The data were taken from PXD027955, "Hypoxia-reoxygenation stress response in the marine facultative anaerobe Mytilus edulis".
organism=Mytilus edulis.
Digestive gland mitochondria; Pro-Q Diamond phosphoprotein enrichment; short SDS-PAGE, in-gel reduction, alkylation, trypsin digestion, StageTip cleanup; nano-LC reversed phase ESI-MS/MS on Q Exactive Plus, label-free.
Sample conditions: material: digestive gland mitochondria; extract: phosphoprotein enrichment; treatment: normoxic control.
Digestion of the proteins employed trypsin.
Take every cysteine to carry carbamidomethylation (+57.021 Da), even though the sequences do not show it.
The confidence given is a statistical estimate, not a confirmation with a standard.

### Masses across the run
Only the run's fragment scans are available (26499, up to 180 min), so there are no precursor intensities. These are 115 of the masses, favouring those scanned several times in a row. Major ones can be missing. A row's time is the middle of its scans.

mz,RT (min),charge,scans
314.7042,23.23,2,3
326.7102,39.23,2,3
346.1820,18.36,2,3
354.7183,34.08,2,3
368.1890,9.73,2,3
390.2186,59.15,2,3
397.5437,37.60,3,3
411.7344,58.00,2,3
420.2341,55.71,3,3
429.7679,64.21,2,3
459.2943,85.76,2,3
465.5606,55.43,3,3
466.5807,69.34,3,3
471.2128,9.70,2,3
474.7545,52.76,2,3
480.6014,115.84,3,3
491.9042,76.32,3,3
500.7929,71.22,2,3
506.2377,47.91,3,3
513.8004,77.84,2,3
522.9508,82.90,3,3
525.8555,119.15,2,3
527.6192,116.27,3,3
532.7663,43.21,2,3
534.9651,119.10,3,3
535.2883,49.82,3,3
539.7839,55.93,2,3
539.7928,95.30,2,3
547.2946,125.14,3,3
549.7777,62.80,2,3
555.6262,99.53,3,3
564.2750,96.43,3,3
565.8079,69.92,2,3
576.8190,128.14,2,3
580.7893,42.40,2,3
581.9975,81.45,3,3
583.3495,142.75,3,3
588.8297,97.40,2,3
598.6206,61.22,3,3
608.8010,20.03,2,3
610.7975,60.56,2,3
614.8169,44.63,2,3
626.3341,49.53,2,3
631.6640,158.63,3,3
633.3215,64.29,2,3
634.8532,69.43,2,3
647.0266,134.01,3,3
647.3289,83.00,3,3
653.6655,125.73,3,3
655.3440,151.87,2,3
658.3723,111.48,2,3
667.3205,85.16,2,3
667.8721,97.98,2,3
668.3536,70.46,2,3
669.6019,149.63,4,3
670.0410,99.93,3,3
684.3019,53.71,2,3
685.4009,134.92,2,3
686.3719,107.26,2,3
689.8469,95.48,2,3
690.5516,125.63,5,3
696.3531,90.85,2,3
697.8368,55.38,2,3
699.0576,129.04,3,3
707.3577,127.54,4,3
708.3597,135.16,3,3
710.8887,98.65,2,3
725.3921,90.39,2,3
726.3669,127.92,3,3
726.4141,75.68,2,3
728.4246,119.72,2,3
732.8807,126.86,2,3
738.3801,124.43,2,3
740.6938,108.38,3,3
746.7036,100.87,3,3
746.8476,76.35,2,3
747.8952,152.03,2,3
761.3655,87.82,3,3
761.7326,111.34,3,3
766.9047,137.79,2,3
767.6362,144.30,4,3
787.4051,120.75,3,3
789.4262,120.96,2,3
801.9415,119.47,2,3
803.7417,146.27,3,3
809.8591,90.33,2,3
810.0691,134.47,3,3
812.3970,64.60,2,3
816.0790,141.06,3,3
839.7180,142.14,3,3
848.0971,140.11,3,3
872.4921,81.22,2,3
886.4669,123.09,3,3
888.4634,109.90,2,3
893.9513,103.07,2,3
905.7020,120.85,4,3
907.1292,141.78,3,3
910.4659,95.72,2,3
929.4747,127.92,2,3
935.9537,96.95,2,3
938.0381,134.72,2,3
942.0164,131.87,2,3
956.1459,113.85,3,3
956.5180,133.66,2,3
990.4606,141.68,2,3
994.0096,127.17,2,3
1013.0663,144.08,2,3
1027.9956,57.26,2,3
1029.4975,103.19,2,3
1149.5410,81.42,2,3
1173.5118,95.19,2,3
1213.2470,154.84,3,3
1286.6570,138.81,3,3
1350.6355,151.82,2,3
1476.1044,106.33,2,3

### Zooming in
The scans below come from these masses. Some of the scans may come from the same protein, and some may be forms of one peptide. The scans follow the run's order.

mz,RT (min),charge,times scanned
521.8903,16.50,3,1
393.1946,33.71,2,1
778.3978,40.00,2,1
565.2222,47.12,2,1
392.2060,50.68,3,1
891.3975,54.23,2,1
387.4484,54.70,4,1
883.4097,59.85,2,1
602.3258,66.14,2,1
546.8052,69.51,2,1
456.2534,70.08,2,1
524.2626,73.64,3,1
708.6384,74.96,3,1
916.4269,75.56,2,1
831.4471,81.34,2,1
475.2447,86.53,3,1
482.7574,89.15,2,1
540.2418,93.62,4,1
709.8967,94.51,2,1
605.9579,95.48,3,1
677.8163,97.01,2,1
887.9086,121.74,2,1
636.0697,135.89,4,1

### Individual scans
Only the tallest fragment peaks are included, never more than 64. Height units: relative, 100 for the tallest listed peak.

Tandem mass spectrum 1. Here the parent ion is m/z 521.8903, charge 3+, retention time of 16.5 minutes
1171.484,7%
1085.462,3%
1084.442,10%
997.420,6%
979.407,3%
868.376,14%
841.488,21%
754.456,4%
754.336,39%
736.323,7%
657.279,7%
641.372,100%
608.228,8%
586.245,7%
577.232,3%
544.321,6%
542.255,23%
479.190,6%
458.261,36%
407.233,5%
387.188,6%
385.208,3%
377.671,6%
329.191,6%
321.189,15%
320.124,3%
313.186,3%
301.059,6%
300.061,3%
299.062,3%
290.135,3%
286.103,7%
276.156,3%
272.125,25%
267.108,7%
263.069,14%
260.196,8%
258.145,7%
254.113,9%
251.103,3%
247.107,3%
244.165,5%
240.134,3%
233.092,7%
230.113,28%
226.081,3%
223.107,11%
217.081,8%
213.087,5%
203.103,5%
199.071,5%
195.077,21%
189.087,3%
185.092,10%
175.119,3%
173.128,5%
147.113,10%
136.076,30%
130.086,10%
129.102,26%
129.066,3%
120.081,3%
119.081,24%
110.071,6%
First choice: TQYSSENPDHEEK
Certainty: high
Other contenders: none in contention
Fragment matches: {"110.071": "imm(H)", "129.102": "y(1)-H2O", "130.086": "y(1)-NH3", "136.076": "imm(Y)", "147.113": "y(1)", "203.103": "y(3)++", "213.087": "b(2)-NH3", "230.113": "b(2)", "258.145": "y(2)-H2O", "276.156": "y(2)", "377.671": "y(6)++", "387.188": "y(3)-H2O", "479.190": "internal PDHE", "542.255": "y(4)", "586.245": "y(10)++", "608.228": "internal PDHEE", "657.279": "y(5)", "736.323": "y(6)-H2O", "754.336": "y(6)", "868.376": "y(7)", "979.407": "y(8)-H2O", "997.420": "y(8)", "1084.442": "y(9)", "1171.484": "y(10)"}

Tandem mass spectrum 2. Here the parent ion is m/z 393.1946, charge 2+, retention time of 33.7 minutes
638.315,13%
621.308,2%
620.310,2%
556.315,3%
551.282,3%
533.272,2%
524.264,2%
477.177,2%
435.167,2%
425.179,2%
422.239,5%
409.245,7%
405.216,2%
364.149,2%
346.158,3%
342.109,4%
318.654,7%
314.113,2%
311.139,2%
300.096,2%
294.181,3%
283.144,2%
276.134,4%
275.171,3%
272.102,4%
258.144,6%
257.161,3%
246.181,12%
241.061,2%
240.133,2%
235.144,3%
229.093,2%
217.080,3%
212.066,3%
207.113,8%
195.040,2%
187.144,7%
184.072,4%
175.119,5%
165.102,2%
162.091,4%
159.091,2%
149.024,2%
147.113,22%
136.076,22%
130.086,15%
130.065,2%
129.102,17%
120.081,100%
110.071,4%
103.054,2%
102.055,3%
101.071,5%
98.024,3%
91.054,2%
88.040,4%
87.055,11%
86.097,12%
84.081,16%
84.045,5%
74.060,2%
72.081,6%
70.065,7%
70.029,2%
First choice: none found

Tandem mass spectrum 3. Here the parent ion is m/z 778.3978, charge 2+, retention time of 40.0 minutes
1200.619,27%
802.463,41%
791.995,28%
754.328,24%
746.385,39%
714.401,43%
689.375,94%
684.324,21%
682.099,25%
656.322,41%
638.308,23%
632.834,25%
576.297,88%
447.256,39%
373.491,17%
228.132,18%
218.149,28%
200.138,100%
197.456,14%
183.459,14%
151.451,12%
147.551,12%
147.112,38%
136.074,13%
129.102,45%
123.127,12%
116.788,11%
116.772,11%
First choice: NLQNM(+15.99)HLIEQTAK
Certainty: high
Other contenders: none in contention
Fragment matches: {"129.102": "y(1)-H2O", "147.112": "y(1)", "200.138": "a(2)", "218.149": "y(2)", "228.132": "b(2)", "447.256": "y(4)", "576.297": "y(5)", "656.322": "y(11)-NH3++", "689.375": "y(6)", "754.328": "b(6)", "802.463": "y(7)"}

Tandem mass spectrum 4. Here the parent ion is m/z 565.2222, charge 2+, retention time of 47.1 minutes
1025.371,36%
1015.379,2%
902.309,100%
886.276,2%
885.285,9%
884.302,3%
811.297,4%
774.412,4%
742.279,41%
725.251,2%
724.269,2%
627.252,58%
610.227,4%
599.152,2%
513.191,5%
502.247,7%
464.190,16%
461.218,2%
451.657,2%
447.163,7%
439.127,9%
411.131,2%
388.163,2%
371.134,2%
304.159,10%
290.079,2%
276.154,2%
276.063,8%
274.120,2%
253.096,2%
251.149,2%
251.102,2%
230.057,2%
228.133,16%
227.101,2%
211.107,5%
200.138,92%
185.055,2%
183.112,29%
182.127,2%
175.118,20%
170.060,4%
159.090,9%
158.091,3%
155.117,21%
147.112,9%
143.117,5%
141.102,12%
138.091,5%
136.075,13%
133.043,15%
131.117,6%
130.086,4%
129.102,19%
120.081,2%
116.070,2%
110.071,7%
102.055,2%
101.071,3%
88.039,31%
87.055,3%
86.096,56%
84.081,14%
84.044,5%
First choice: NLCDYCER
Certainty: high
Other contenders: none in contention
Fragment matches: {"84.044": "imm(E-H2O)", "86.096": "imm(L/I)", "87.055": "a(1)", "88.039": "imm(D)", "102.055": "imm(E)", "133.043": "imm(C(cam))", "136.075": "imm(Y)", "158.091": "y(1)-NH3", "175.118": "y(1)", "200.138": "a(2)", "211.107": "b(2)-NH3", "228.133": "b(2)", "274.120": "internal LC", "276.063": "internal CD", "290.079": "internal CE", "304.159": "y(2)", "371.134": "b(3)-NH3", "388.163": "b(3)", "439.127": "internal CDY", "447.163": "y(3)-NH3", "451.657": "y(6)++", "464.190": "y(3)", "599.152": "internal CDYC", "610.227": "y(4)-NH3", "627.252": "y(4)", "724.269": "y(5)-H2O", "725.251": "y(5)-NH3", "742.279": "y(5)", "884.302": "y(6)-H2O", "885.285": "y(6)-NH3", "902.309": "y(6)"}

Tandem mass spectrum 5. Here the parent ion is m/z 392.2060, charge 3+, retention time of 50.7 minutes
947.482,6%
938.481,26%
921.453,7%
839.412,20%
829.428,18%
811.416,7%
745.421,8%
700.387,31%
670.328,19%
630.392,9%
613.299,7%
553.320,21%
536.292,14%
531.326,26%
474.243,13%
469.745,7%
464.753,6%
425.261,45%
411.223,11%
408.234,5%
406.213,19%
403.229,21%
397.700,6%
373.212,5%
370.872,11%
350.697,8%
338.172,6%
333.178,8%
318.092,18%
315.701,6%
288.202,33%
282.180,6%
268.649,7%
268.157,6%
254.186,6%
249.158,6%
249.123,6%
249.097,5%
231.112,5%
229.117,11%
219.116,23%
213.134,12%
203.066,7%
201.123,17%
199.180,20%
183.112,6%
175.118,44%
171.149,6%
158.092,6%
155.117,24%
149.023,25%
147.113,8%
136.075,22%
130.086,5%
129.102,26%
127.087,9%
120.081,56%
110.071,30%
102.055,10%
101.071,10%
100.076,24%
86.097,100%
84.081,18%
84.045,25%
First choice: M(+15.99)VVEFQHLR
Certainty: high
Other contenders: none in contention
Fragment matches: {"84.045": "imm(E-H2O)", "86.097": "imm(L/I)", "101.071": "imm(Q)", "102.055": "imm(E)", "110.071": "imm(H)", "120.081": "imm(F)", "158.092": "y(1)-NH3", "175.118": "y(1)", "183.112": "b(2)-CH4SO", "201.123": "internal VE-CO", "213.134": "y(3)++", "219.116": "a(2)", "229.117": "internal VE", "268.649": "y(4)-NH3++", "282.180": "b(3)-CH4SO", "288.202": "y(2)", "350.697": "y(5)++", "370.872": "p-CH4SO+++", "406.213": "y(6)-H2O++", "408.234": "y(3)-NH3", "411.223": "b(4)-CH4SO", "425.261": "y(3)", "464.753": "y(7)++", "536.292": "y(4)-NH3", "553.320": "y(4)", "700.387": "y(5)", "811.416": "y(6)-H2O", "829.428": "y(6)"}

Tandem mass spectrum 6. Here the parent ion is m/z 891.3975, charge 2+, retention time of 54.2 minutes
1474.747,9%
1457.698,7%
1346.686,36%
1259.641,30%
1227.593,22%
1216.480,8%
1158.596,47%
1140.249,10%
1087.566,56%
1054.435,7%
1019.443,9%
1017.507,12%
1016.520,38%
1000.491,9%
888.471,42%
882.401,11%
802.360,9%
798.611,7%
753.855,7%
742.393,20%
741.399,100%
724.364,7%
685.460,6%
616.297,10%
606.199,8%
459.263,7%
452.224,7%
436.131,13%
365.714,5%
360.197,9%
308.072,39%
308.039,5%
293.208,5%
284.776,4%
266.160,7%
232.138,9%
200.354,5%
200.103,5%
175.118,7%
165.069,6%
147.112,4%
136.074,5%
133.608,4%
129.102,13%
First choice: M(+15.99)CQSTAAQFPNAVQGR
Certainty: fairly high
Other contenders: none in contention
Fragment matches: {"175.118": "y(1)", "200.103": "internal AQ", "232.138": "y(2)", "308.072": "b(2)", "360.197": "y(3)", "436.131": "b(3)", "459.263": "y(4)", "606.199": "b(5)-H2O", "724.364": "y(7)-NH3", "741.399": "y(7)", "882.401": "p-H2O++", "888.471": "y(8)", "1016.520": "y(9)", "1087.566": "y(10)", "1158.596": "y(11)", "1259.641": "y(12)", "1346.686": "y(13)", "1457.698": "y(14)-NH3", "1474.747": "y(14)"}

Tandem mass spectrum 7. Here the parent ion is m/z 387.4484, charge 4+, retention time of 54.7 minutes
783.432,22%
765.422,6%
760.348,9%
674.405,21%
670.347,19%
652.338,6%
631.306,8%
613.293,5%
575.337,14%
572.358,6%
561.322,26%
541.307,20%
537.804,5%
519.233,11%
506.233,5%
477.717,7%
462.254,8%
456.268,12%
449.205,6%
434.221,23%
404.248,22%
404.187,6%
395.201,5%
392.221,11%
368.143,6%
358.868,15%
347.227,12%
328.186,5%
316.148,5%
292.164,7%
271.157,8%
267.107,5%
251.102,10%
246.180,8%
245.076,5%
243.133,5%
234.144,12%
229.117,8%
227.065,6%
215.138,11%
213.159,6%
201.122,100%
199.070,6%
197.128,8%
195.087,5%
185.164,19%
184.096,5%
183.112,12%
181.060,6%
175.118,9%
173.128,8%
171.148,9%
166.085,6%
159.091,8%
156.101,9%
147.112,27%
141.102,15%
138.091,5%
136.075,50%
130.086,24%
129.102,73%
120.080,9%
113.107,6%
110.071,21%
First choice: DLEDYKIEHGTVK
Certainty: medium
Other contenders: none in contention
Fragment matches: {"110.071": "imm(H)", "129.102": "y(1)-H2O", "130.086": "y(1)-NH3", "136.075": "imm(Y)", "147.112": "y(1)", "195.087": "internal HG", "201.122": "a(2)", "215.138": "internal LE-CO", "227.065": "internal ED-H2O", "229.117": "b(2)", "243.133": "internal LE", "245.076": "internal ED", "246.180": "y(2)", "267.107": "internal EH", "271.157": "y(5)++", "292.164": "internal YK", "347.227": "y(3)", "358.868": "y(9)+++", "392.221": "y(7)++", "395.201": "internal HGTV", "404.248": "y(4)", "456.268": "y(8)++", "541.307": "y(5)", "652.338": "y(6)-H2O", "670.347": "y(6)", "765.422": "y(7)-H2O", "783.432": "y(7)"}

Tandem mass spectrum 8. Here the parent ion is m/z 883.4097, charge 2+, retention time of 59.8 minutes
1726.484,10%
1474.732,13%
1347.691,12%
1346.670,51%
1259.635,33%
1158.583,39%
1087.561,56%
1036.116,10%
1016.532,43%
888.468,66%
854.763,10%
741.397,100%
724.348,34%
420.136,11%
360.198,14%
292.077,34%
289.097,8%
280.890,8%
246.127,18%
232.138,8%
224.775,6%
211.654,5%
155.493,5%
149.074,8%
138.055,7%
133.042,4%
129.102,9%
Against scan 6, this peptide measures about 15.98 Da lighter. Recurring here: scan 6's y(7), y(8), y(9), y(10), y(11), y(12), y(13) and y(14).
First choice: MCQSTAAQFPNAVQGR
Certainty: high
Other contenders: none in contention
Fragment matches: {"133.042": "imm(C(cam))", "232.138": "y(2)", "289.097": "internal CQ", "292.077": "b(2)", "360.198": "y(3)", "420.136": "b(3)", "741.397": "y(7)", "888.468": "y(8)", "1016.532": "y(9)", "1087.561": "y(10)", "1158.583": "y(11)", "1259.635": "y(12)", "1346.670": "y(13)", "1474.732": "y(14)"}

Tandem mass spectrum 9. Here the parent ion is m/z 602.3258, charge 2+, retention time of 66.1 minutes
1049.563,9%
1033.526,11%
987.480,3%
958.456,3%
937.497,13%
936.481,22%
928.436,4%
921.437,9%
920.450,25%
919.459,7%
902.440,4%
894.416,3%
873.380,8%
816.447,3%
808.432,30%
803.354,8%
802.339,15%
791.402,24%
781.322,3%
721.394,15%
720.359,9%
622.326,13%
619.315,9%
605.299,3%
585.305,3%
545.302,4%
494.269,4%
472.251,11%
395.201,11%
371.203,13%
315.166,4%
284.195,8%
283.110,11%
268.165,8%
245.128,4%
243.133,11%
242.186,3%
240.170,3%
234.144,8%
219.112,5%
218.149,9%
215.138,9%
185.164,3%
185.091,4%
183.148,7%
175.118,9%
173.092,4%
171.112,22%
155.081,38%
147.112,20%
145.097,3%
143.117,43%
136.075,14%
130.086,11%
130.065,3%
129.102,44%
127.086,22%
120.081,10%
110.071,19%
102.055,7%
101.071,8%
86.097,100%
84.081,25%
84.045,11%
First choice: GILEATFTHSK
Certainty: fairly high
Other contenders: none in contention
Fragment matches: {"84.045": "imm(E-H2O)", "84.081": "imm(K-NH3)", "86.097": "imm(L/I)", "102.055": "imm(E)", "110.071": "imm(H)", "120.081": "imm(F)", "129.102": "y(1)-H2O", "130.086": "y(1)-NH3", "143.117": "a(2)", "145.097": "internal AT-CO", "147.112": "y(1)", "155.081": "internal AT-H2O", "171.112": "b(2)", "173.092": "internal AT", "215.138": "internal LE-CO", "234.144": "y(2)", "243.133": "internal LE", "284.195": "b(3)", "371.203": "y(3)", "472.251": "y(4)", "619.315": "y(5)", "720.359": "y(6)", "791.402": "y(7)", "902.440": "y(8)-H2O", "920.450": "y(8)", "1033.526": "y(9)"}

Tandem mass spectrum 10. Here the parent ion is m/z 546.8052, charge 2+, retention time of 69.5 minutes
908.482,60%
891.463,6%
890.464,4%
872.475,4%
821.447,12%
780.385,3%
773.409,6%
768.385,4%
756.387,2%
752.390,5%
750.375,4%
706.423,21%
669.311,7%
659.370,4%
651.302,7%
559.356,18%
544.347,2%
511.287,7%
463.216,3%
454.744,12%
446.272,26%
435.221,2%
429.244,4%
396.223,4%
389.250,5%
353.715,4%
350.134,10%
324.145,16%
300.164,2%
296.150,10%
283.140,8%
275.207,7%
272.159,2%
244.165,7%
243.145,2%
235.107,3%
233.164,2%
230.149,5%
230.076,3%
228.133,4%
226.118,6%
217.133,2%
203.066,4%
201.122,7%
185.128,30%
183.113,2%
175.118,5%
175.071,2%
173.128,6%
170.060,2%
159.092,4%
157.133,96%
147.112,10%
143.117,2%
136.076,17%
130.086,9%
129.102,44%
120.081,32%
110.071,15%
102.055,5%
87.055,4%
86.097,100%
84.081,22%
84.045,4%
First choice: ALSDFLGNKK
Certainty: medium
Other contenders: ALSDFIGNKK - very low
The I/L forms fit the peaks equally well.
Fragment matches for the leading candidate: {"84.081": "imm(K-NH3)", "86.097": "imm(L/I)", "87.055": "imm(N)", "120.081": "imm(F)", "129.102": "y(1)-H2O", "130.086": "y(1)-NH3", "147.112": "y(1)", "157.133": "a(2)", "173.128": "internal LS-CO", "175.071": "internal SD-CO", "183.113": "internal LS-H2O", "185.128": "b(2)", "201.122": "internal LS", "203.066": "internal SD", "243.145": "internal NK", "244.165": "a(3)", "272.159": "b(3)", "275.207": "y(2)", "300.164": "internal GNK", "350.134": "internal SDF", "353.715": "y(6)++", "389.250": "y(3)", "429.244": "y(4)-NH3", "446.272": "y(4)", "454.744": "y(8)++", "463.216": "internal LSDF", "511.287": "y(9)++", "559.356": "y(5)", "706.423": "y(6)", "821.447": "y(7)", "890.464": "y(8)-H2O", "891.463": "y(8)-NH3", "908.482": "y(8)"}

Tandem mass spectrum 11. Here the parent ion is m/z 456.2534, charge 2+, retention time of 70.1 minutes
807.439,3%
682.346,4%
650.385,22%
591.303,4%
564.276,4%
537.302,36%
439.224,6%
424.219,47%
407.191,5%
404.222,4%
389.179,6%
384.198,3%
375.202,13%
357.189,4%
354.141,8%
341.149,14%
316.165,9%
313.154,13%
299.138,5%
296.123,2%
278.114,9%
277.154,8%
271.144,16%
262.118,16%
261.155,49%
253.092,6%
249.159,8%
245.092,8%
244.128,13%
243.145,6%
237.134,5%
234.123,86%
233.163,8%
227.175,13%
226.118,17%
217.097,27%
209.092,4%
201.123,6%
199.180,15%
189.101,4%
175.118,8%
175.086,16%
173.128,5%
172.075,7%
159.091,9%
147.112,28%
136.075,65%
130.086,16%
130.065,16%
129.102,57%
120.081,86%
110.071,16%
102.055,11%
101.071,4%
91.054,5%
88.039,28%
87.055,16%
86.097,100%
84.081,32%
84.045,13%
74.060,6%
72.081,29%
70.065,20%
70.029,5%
First choice: NFLIYNK
Certainty: high
Other contenders: none in contention
Fragment matches: {"84.081": "imm(K-NH3)", "86.097": "imm(L/I)", "87.055": "a(1)", "120.081": "imm(F)", "129.102": "y(1)-H2O", "130.086": "y(1)-NH3", "136.075": "imm(Y)", "147.112": "y(1)", "199.180": "internal LI-CO", "227.175": "internal LI", "234.123": "a(2)", "243.145": "y(2)-H2O", "244.128": "y(2)-NH3", "245.092": "b(2)-NH3", "249.159": "internal IY-CO", "261.155": "y(2)", "262.118": "b(2)", "277.154": "internal IY", "278.114": "internal YN", "357.189": "b(3)-H2O", "375.202": "b(3)", "407.191": "y(3)-NH3", "424.219": "y(3)", "537.302": "y(4)", "650.385": "y(5)"}

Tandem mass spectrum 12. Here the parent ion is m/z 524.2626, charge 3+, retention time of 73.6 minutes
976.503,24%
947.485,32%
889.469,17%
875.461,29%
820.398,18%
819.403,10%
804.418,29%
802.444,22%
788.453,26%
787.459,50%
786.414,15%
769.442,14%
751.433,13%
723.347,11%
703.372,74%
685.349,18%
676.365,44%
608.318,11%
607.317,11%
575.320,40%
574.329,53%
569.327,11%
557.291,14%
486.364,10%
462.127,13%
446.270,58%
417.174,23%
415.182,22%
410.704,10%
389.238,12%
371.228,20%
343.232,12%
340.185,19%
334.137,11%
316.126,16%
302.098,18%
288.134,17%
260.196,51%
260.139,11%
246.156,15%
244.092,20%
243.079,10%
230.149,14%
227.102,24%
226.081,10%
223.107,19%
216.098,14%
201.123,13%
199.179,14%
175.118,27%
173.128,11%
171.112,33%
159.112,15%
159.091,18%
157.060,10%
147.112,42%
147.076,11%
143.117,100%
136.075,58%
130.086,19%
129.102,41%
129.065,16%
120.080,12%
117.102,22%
First choice: unknown
A peptide near this m/z would explain some peaks: TKLPELSVEQSIAR (3+), giving y(1) 175.118, b(2) 230.149, y(2) 246.156, b(3) 343.232, y(4) 446.270, b(5) 569.327, y(5) 574.329, y(6) 703.372, b(7) 769.442, y(7) 802.444, y(8) 889.469

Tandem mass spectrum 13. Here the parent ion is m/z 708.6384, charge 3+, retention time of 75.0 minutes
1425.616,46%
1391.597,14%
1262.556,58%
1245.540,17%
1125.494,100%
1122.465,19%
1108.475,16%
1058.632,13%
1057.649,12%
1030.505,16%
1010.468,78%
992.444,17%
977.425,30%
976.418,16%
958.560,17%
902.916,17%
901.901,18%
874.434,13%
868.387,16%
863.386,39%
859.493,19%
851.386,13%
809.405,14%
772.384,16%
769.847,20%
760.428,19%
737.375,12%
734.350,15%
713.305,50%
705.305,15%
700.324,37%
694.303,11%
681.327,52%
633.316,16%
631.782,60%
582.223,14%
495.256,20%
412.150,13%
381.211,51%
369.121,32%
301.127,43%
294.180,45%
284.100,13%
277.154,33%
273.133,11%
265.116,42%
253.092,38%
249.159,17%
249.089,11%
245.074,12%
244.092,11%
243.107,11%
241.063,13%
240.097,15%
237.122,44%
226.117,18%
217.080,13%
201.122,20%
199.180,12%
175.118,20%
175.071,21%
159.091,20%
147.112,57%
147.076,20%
First choice: SSM(+15.99)TYLYHDSNQWNSFK
Certainty: fairly high
Other contenders: none in contention
Fragment matches: {"147.076": "a(2)", "147.112": "y(1)", "159.091": "imm(W)", "175.071": "b(2)", "237.122": "internal TY-CO", "243.107": "internal NQ", "249.089": "internal M(+15.99)T", "253.092": "internal HD", "265.116": "internal TY", "273.133": "internal YH-CO", "277.154": "y(2)-NH3", "294.180": "y(2)", "301.127": "internal YH", "381.211": "y(3)", "412.150": "internal M(+15.99)TY", "495.256": "y(4)", "631.782": "y(10)++", "681.327": "y(5)", "713.305": "y(11)++", "769.847": "y(12)++", "809.405": "y(6)", "851.386": "y(13)++", "901.901": "y(14)++", "992.444": "y(8)-H2O", "1010.468": "y(8)", "1108.475": "y(9)-NH3", "1125.494": "y(9)", "1245.540": "y(10)-NH3", "1262.556": "y(10)", "1425.616": "y(11)"}

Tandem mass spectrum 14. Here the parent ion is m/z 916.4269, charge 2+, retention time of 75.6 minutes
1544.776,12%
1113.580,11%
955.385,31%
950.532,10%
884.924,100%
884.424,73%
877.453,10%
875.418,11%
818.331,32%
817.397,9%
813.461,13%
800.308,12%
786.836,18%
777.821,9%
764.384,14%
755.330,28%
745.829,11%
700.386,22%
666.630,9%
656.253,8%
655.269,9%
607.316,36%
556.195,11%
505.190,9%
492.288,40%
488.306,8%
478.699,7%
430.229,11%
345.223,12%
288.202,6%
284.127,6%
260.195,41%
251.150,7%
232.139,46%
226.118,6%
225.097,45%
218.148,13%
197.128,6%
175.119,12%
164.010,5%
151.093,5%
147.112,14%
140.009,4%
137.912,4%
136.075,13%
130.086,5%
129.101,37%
First choice: HSSDEVYHIM(+15.99)ELDLK
Certainty: high
Other contenders: none in contention
Fragment matches: {"129.101": "y(1)-H2O", "130.086": "y(1)-NH3", "136.075": "imm(Y)", "147.112": "y(1)", "225.097": "b(2)", "260.195": "y(2)", "430.229": "y(7)-H2O++", "488.306": "y(4)", "505.190": "internal M(+15.99)ELD", "556.195": "b(5)", "655.269": "b(6)", "700.386": "y(6)-CH4SO", "764.384": "y(6)", "777.821": "b(13)-H2O++", "786.836": "b(13)++", "800.308": "b(7)-H2O", "818.331": "b(7)", "877.453": "y(7)", "884.424": "p-CH4SO++", "884.924": "p-CH4SO++ isotope", "950.532": "y(8)-CH4SO", "955.385": "b(8)"}

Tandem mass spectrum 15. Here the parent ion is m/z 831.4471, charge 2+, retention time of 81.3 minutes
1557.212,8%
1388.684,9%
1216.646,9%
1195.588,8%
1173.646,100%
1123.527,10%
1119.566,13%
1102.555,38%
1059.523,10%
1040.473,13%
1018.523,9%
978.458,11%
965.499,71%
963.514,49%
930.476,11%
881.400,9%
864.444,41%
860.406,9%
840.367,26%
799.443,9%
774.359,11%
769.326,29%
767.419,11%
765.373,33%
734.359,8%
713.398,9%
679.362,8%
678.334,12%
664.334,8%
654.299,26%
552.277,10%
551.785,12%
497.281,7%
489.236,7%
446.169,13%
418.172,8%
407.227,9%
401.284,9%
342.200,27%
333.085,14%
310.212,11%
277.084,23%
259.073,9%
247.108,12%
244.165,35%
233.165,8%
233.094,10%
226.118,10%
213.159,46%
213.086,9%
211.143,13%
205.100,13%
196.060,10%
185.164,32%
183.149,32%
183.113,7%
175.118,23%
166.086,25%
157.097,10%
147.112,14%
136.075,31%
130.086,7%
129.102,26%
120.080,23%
First choice: VLEM(+15.99)PIVVTEQYPK
Certainty: high
Other contenders: none in contention
Fragment matches: {"129.102": "y(1)-H2O", "130.086": "y(1)-NH3", "136.075": "imm(Y)", "147.112": "y(1)", "185.164": "a(2)", "213.159": "b(2)", "244.165": "y(2)", "310.212": "internal PIV", "342.200": "b(3)", "407.227": "y(3)", "489.236": "b(4)", "664.334": "y(5)", "765.373": "y(6)", "799.443": "p-CH4SO++", "864.444": "y(7)", "963.514": "y(8)", "1173.646": "y(10)"}

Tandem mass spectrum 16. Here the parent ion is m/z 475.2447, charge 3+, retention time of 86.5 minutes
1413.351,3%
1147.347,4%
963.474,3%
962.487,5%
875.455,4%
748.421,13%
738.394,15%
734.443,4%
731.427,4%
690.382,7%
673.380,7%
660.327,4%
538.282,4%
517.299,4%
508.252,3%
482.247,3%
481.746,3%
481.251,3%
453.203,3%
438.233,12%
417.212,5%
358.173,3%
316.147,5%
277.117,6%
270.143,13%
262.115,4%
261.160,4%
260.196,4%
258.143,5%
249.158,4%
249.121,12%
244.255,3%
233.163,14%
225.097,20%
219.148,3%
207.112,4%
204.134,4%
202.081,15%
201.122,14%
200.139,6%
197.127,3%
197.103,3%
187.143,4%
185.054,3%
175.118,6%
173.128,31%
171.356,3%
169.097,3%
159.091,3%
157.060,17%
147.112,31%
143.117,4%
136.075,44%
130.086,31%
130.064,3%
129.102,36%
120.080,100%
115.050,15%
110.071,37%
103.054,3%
First choice: SNLFSHSLDYIK
Certainty: high
Other contenders: none in contention
Fragment matches: {"110.071": "imm(H)", "120.080": "imm(F)", "129.102": "y(1)-H2O", "130.086": "y(1)-NH3", "136.075": "imm(Y)", "147.112": "y(1)", "173.128": "internal SL-CO", "185.054": "b(2)-NH3", "197.103": "internal SH-CO", "201.122": "internal SL", "202.081": "b(2)", "225.097": "internal SH", "233.163": "internal LF-CO", "260.196": "y(2)", "261.160": "internal LF", "316.147": "internal SLD", "438.233": "y(7)++", "453.203": "internal HSLD", "481.746": "y(8)++", "482.247": "y(8)++ isotope", "538.282": "y(4)", "660.327": "y(11)-NH3++", "738.394": "y(6)", "875.455": "y(7)", "962.487": "y(8)"}

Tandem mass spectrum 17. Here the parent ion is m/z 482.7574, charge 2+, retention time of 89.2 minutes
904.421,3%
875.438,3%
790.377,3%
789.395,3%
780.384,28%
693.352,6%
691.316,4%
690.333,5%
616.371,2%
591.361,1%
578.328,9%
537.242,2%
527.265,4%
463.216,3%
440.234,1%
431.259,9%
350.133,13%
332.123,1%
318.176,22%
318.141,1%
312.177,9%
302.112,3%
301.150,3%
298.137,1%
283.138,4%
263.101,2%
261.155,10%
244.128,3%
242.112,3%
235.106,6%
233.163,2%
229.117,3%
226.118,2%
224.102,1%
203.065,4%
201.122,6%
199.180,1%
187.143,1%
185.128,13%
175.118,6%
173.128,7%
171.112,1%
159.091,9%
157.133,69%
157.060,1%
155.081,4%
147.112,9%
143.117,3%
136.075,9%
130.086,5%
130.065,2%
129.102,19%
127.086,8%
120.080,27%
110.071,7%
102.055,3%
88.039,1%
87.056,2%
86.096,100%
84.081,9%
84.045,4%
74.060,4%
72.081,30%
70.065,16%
First choice: ALSDFLGNK
Certainty: medium
Other contenders: ALSDFIGNK - very low
The I/L forms fit the peaks equally well.
Fragment matches for the leading candidate: {"84.081": "imm(K-NH3)", "86.096": "imm(L/I)", "87.056": "imm(N)", "88.039": "imm(D)", "120.080": "imm(F)", "129.102": "y(1)-H2O", "130.086": "y(1)-NH3", "143.117": "internal LG-CO", "147.112": "y(1)", "157.133": "a(2)", "171.112": "internal LG", "173.128": "internal LS-CO", "185.128": "b(2)", "201.122": "internal LS", "203.065": "internal SD", "235.106": "internal DF-CO", "244.128": "y(2)-NH3", "261.155": "y(2)", "263.101": "internal DF", "301.150": "y(3)-NH3", "318.176": "y(3)", "332.123": "internal SDF-H2O", "350.133": "internal SDF", "431.259": "y(4)", "463.216": "internal LSDF", "578.328": "y(5)", "693.352": "y(6)", "780.384": "y(7)"}

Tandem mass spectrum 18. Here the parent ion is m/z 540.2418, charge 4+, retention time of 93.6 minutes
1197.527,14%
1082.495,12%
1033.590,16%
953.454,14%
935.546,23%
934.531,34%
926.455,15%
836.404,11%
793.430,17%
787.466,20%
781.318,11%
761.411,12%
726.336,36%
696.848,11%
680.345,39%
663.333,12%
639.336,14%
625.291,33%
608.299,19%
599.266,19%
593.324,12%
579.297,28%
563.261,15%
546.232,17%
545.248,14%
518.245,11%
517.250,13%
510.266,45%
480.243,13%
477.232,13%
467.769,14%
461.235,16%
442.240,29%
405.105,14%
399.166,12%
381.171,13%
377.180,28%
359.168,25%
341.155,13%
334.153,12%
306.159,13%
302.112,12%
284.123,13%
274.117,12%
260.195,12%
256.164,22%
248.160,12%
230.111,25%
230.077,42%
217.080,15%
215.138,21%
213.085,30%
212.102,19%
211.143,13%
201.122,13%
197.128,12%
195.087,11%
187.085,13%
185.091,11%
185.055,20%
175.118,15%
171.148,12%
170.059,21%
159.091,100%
First choice: QTFWPDWDECITHGHTK
Certainty: high
Other contenders: none in contention
Fragment matches: {"159.091": "imm(W)", "212.102": "b(2)-H2O", "213.085": "b(2)-NH3", "230.111": "b(2)", "248.160": "y(2)", "359.168": "b(3)-H2O", "377.180": "b(3)", "399.166": "internal WPD", "405.105": "internal DEC", "442.240": "y(4)", "477.232": "y(8)++", "545.248": "b(4)-H2O", "546.232": "b(4)-NH3", "563.261": "b(4)", "579.297": "y(5)", "599.266": "y(10)++", "680.345": "y(6)", "793.430": "y(7)", "953.454": "y(8)", "1082.495": "y(9)", "1197.527": "y(10)"}

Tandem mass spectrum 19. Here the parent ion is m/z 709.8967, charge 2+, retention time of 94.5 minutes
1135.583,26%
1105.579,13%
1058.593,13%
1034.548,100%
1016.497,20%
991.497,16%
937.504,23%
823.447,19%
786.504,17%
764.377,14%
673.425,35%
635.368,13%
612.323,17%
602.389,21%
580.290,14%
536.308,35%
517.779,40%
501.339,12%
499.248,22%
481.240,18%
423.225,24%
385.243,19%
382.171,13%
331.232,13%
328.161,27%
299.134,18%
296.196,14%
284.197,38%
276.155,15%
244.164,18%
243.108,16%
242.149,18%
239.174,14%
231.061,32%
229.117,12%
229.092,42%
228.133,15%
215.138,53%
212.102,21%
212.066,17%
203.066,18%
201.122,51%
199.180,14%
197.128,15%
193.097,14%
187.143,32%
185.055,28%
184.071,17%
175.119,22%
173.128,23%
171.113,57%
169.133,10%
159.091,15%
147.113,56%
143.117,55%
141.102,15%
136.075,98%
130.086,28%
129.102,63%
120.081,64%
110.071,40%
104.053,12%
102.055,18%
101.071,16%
First choice: GLLTPNSTVIFEK
Certainty: high
Other contenders: none in contention
Fragment matches: {"102.055": "imm(E)", "120.081": "imm(F)", "129.102": "y(1)-H2O", "130.086": "y(1)-NH3", "143.117": "a(2)", "147.113": "y(1)", "171.113": "b(2)", "276.155": "y(2)", "284.197": "b(3)", "299.134": "internal PNS", "385.243": "b(4)", "423.225": "y(3)", "499.248": "internal PNSTV", "517.779": "y(9)++", "536.308": "y(4)", "635.368": "y(5)", "823.447": "y(7)", "937.504": "y(8)", "1034.548": "y(9)"}

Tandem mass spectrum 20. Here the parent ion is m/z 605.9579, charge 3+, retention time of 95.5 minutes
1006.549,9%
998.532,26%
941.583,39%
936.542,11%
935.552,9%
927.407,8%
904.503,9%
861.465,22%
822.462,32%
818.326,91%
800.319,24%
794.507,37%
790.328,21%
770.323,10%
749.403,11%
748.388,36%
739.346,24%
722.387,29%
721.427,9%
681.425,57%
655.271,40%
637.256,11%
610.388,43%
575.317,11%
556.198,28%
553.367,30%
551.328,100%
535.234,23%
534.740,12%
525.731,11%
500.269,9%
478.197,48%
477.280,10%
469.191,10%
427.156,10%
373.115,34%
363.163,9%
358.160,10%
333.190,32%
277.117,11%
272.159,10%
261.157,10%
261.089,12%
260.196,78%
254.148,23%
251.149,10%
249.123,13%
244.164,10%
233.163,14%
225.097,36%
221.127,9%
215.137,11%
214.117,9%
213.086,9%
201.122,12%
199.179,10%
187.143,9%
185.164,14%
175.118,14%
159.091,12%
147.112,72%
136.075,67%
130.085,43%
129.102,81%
Relative to scan 14, this peptide measures about 15.99 Da lighter. The peaks in common include that scan's b(2), b(5), b(6), b(7), y(1) and y(2). Moved by the same mass: scan 14's y(6) to 748.388, y(7) to 861.465.
First choice: HSSDEVYHIMELDLK
Certainty: high
Other contenders: none in contention
Fragment matches: {"129.102": "y(1)-H2O", "130.085": "y(1)-NH3", "136.075": "imm(Y)", "147.112": "y(1)", "225.097": "b(2)", "251.149": "internal HI", "260.196": "y(2)", "261.089": "internal ME", "358.160": "internal ELD", "427.156": "b(4)", "469.191": "b(8)-H2O++", "478.197": "b(8)++", "525.731": "b(9)-H2O++", "534.740": "b(9)++", "556.198": "b(5)", "637.256": "b(6)-H2O", "655.271": "b(6)", "748.388": "y(6)", "800.319": "b(7)-H2O", "818.326": "b(7)", "861.465": "y(7)", "998.532": "y(8)"}
Looks chimeric with: GTIFLAGPPLVK (2+), giving b(3) 272.159, y(5) 553.367, y(6) 610.388, y(7) 681.425, y(8) 794.507, y(9) 941.583

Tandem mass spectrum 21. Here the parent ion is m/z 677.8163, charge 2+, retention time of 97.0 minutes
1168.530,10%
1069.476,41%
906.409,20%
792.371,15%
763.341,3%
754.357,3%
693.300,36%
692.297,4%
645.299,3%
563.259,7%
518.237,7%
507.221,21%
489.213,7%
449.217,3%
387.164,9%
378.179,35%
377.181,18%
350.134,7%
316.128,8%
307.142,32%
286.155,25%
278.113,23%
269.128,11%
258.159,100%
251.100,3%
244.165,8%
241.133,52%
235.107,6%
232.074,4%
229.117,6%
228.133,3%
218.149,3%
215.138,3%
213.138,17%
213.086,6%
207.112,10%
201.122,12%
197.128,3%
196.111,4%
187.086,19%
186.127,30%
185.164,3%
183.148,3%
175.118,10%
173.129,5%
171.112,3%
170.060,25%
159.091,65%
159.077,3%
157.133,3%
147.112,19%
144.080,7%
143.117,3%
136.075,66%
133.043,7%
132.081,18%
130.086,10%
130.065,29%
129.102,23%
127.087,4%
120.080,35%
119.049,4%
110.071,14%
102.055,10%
First choice: WVYNVWEACK
Certainty: high
Other contenders: none in contention
Fragment matches: {"102.055": "imm(E)", "129.102": "y(1)-H2O", "130.086": "y(1)-NH3", "133.043": "imm(C(cam))", "136.075": "imm(Y)", "147.112": "y(1)", "159.091": "imm(W)", "232.074": "internal AC", "258.159": "a(2)", "278.113": "internal YN", "286.155": "b(2)", "307.142": "y(2)", "316.128": "internal WE", "377.181": "internal VYN", "378.179": "y(3)", "387.164": "internal WEA", "449.217": "b(3)", "489.213": "y(4)-H2O", "507.221": "y(4)", "563.259": "b(4)", "645.299": "b(5)-NH3", "693.300": "y(5)", "792.371": "y(6)", "906.409": "y(7)", "1069.476": "y(8)"}

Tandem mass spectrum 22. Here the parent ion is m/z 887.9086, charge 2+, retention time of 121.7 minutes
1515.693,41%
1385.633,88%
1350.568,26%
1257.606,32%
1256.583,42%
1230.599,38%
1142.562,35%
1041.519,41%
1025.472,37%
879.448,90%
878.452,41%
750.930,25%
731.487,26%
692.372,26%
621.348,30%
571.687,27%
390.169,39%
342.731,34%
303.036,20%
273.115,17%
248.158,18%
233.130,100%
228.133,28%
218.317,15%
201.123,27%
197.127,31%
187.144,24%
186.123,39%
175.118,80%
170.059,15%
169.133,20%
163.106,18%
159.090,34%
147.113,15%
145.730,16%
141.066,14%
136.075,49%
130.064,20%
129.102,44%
First choice: M(+15.99)LEENTYWAFALDR
Certainty: high
Other contenders: none in contention
Fragment matches: {"136.075": "imm(Y)", "159.090": "imm(W)", "175.118": "y(1)", "197.127": "b(2)-CH4SO", "233.130": "a(2)", "273.115": "y(2)-NH3", "390.169": "b(3)", "692.372": "y(6)", "878.452": "y(7)", "1041.519": "y(8)", "1142.562": "y(9)", "1385.633": "y(11)"}

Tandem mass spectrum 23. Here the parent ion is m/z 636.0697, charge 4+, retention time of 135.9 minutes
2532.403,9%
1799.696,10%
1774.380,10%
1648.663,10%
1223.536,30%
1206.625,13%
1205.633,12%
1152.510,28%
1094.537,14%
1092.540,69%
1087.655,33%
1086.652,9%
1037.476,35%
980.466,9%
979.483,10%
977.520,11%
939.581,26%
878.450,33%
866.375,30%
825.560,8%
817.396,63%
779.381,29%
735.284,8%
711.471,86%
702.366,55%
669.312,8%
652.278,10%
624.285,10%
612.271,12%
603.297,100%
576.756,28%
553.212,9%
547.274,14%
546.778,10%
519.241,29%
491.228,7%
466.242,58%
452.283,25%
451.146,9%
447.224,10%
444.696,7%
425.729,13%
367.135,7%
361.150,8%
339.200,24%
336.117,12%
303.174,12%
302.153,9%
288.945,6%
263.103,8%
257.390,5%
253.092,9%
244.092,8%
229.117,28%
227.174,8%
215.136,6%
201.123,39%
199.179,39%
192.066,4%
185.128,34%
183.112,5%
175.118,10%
First choice: LLWDHNVVDILADGYDVHYGAR
Certainty: high
Other contenders: none in contention
Fragment matches: {"175.118": "y(1)", "185.128": "internal LA", "199.179": "a(2)", "201.123": "internal DI-CO", "227.174": "b(2)", "229.117": "internal DI", "244.092": "internal ADG", "253.092": "internal DH", "302.153": "y(5)++", "303.174": "y(3)", "336.117": "internal DGY", "367.135": "internal DHN", "451.146": "internal DGYD", "466.242": "y(4)", "519.241": "y(9)++", "546.778": "b(9)++", "547.274": "b(9)++ isotope", "553.212": "internal WDHN", "576.756": "y(10)++", "603.297": "y(5)", "612.271": "y(11)++", "702.366": "y(6)", "779.381": "b(6)", "817.396": "y(7)", "878.450": "b(7)", "977.520": "b(8)", "980.466": "y(8)", "1037.476": "y(9)", "1092.540": "b(9)", "1152.510": "y(10)", "1205.633": "b(10)", "1223.536": "y(11)"}

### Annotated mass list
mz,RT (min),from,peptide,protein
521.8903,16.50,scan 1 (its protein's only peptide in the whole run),TQYSSENPDHEEK,ELMOD (A0A8S3UUX6) (rests on one peptide)
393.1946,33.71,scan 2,not assigned,-
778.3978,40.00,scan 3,NLQNM(+15.99)HLIEQTAK,RP-S2 (A0A8S3TYX1)
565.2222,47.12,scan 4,NLCDYCER,Failed axon connections homolog (A0A8S3RQK6)
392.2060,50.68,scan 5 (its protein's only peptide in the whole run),M(+15.99)VVEFQHLR,ATPeV0D (A0A8S3S0H0) (rests on one peptide)
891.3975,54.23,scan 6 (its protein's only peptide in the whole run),M(+15.99)CQSTAAQFPNAVQGR,MRPL37 (A0A8S3SK19) (rests on one peptide)
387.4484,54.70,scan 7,DLEDYKIEHGTVK (uncertain),-
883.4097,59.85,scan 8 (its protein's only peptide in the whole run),MCQSTAAQFPNAVQGR,MRPL37 (A0A8S3SK19) (rests on one peptide)
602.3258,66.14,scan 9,GILEATFTHSK,PXMP4 (A0A8S3UGY7)
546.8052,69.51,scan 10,ALSDFLGNKK (I or L uncertain),Failed axon connections homolog (A0A8S3RQK6)
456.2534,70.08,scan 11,NFLIYNK,PXMP4 (A0A8S3UGY7)
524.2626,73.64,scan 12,not assigned,-
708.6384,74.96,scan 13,SSM(+15.99)TYLYHDSNQWNSFK,PXMP4 (A0A8S3UGY7)
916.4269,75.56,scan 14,HSSDEVYHIM(+15.99)ELDLK,Failed axon connections homolog (A0A8S3RQK6)
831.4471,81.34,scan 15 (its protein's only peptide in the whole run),VLEM(+15.99)PIVVTEQYPK,Isochorismatase-like domain-containing protein (A0A8S3RR43) (rests on one peptide)
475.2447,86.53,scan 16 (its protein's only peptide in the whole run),SNLFSHSLDYIK,Uncharacterized protein (A0A8S3S9F3) (rests on one peptide)
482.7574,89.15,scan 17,ALSDFLGNK (I or L uncertain),Failed axon connections homolog (A0A8S3RQK6)
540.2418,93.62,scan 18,QTFWPDWDECITHGHTK,Failed axon connections homolog (A0A8S3RQK6)
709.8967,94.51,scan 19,GLLTPNSTVIFEK,Vesicle-fusing ATPase (A0A8S3VEG0)
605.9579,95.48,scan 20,HSSDEVYHIMELDLK,Failed axon connections homolog (A0A8S3RQK6)
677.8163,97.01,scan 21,WVYNVWEACK,Failed axon connections homolog (A0A8S3RQK6)
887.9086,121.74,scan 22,M(+15.99)LEENTYWAFALDR,Failed axon connections homolog (A0A8S3RQK6)
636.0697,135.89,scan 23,LLWDHNVVDILADGYDVHYGAR,ClpB (A0A8S3QNP4)

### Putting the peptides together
- Scans 4, 10, 14, 17, 18, 20, 21 and 22: 7 peptides of Failed axon connections homolog (MEDL_21447, A0A8S3RQK6). These scans cover residues 136-159, 187-211, 250-257 and 260-276 of its 280 residues.
- Scans 9, 11 and 13: 3 peptides of PXMP4 (MEDL_52754, A0A8S3UGY7). These scans cover residues 58-68 and 176-199 of its 199 residues.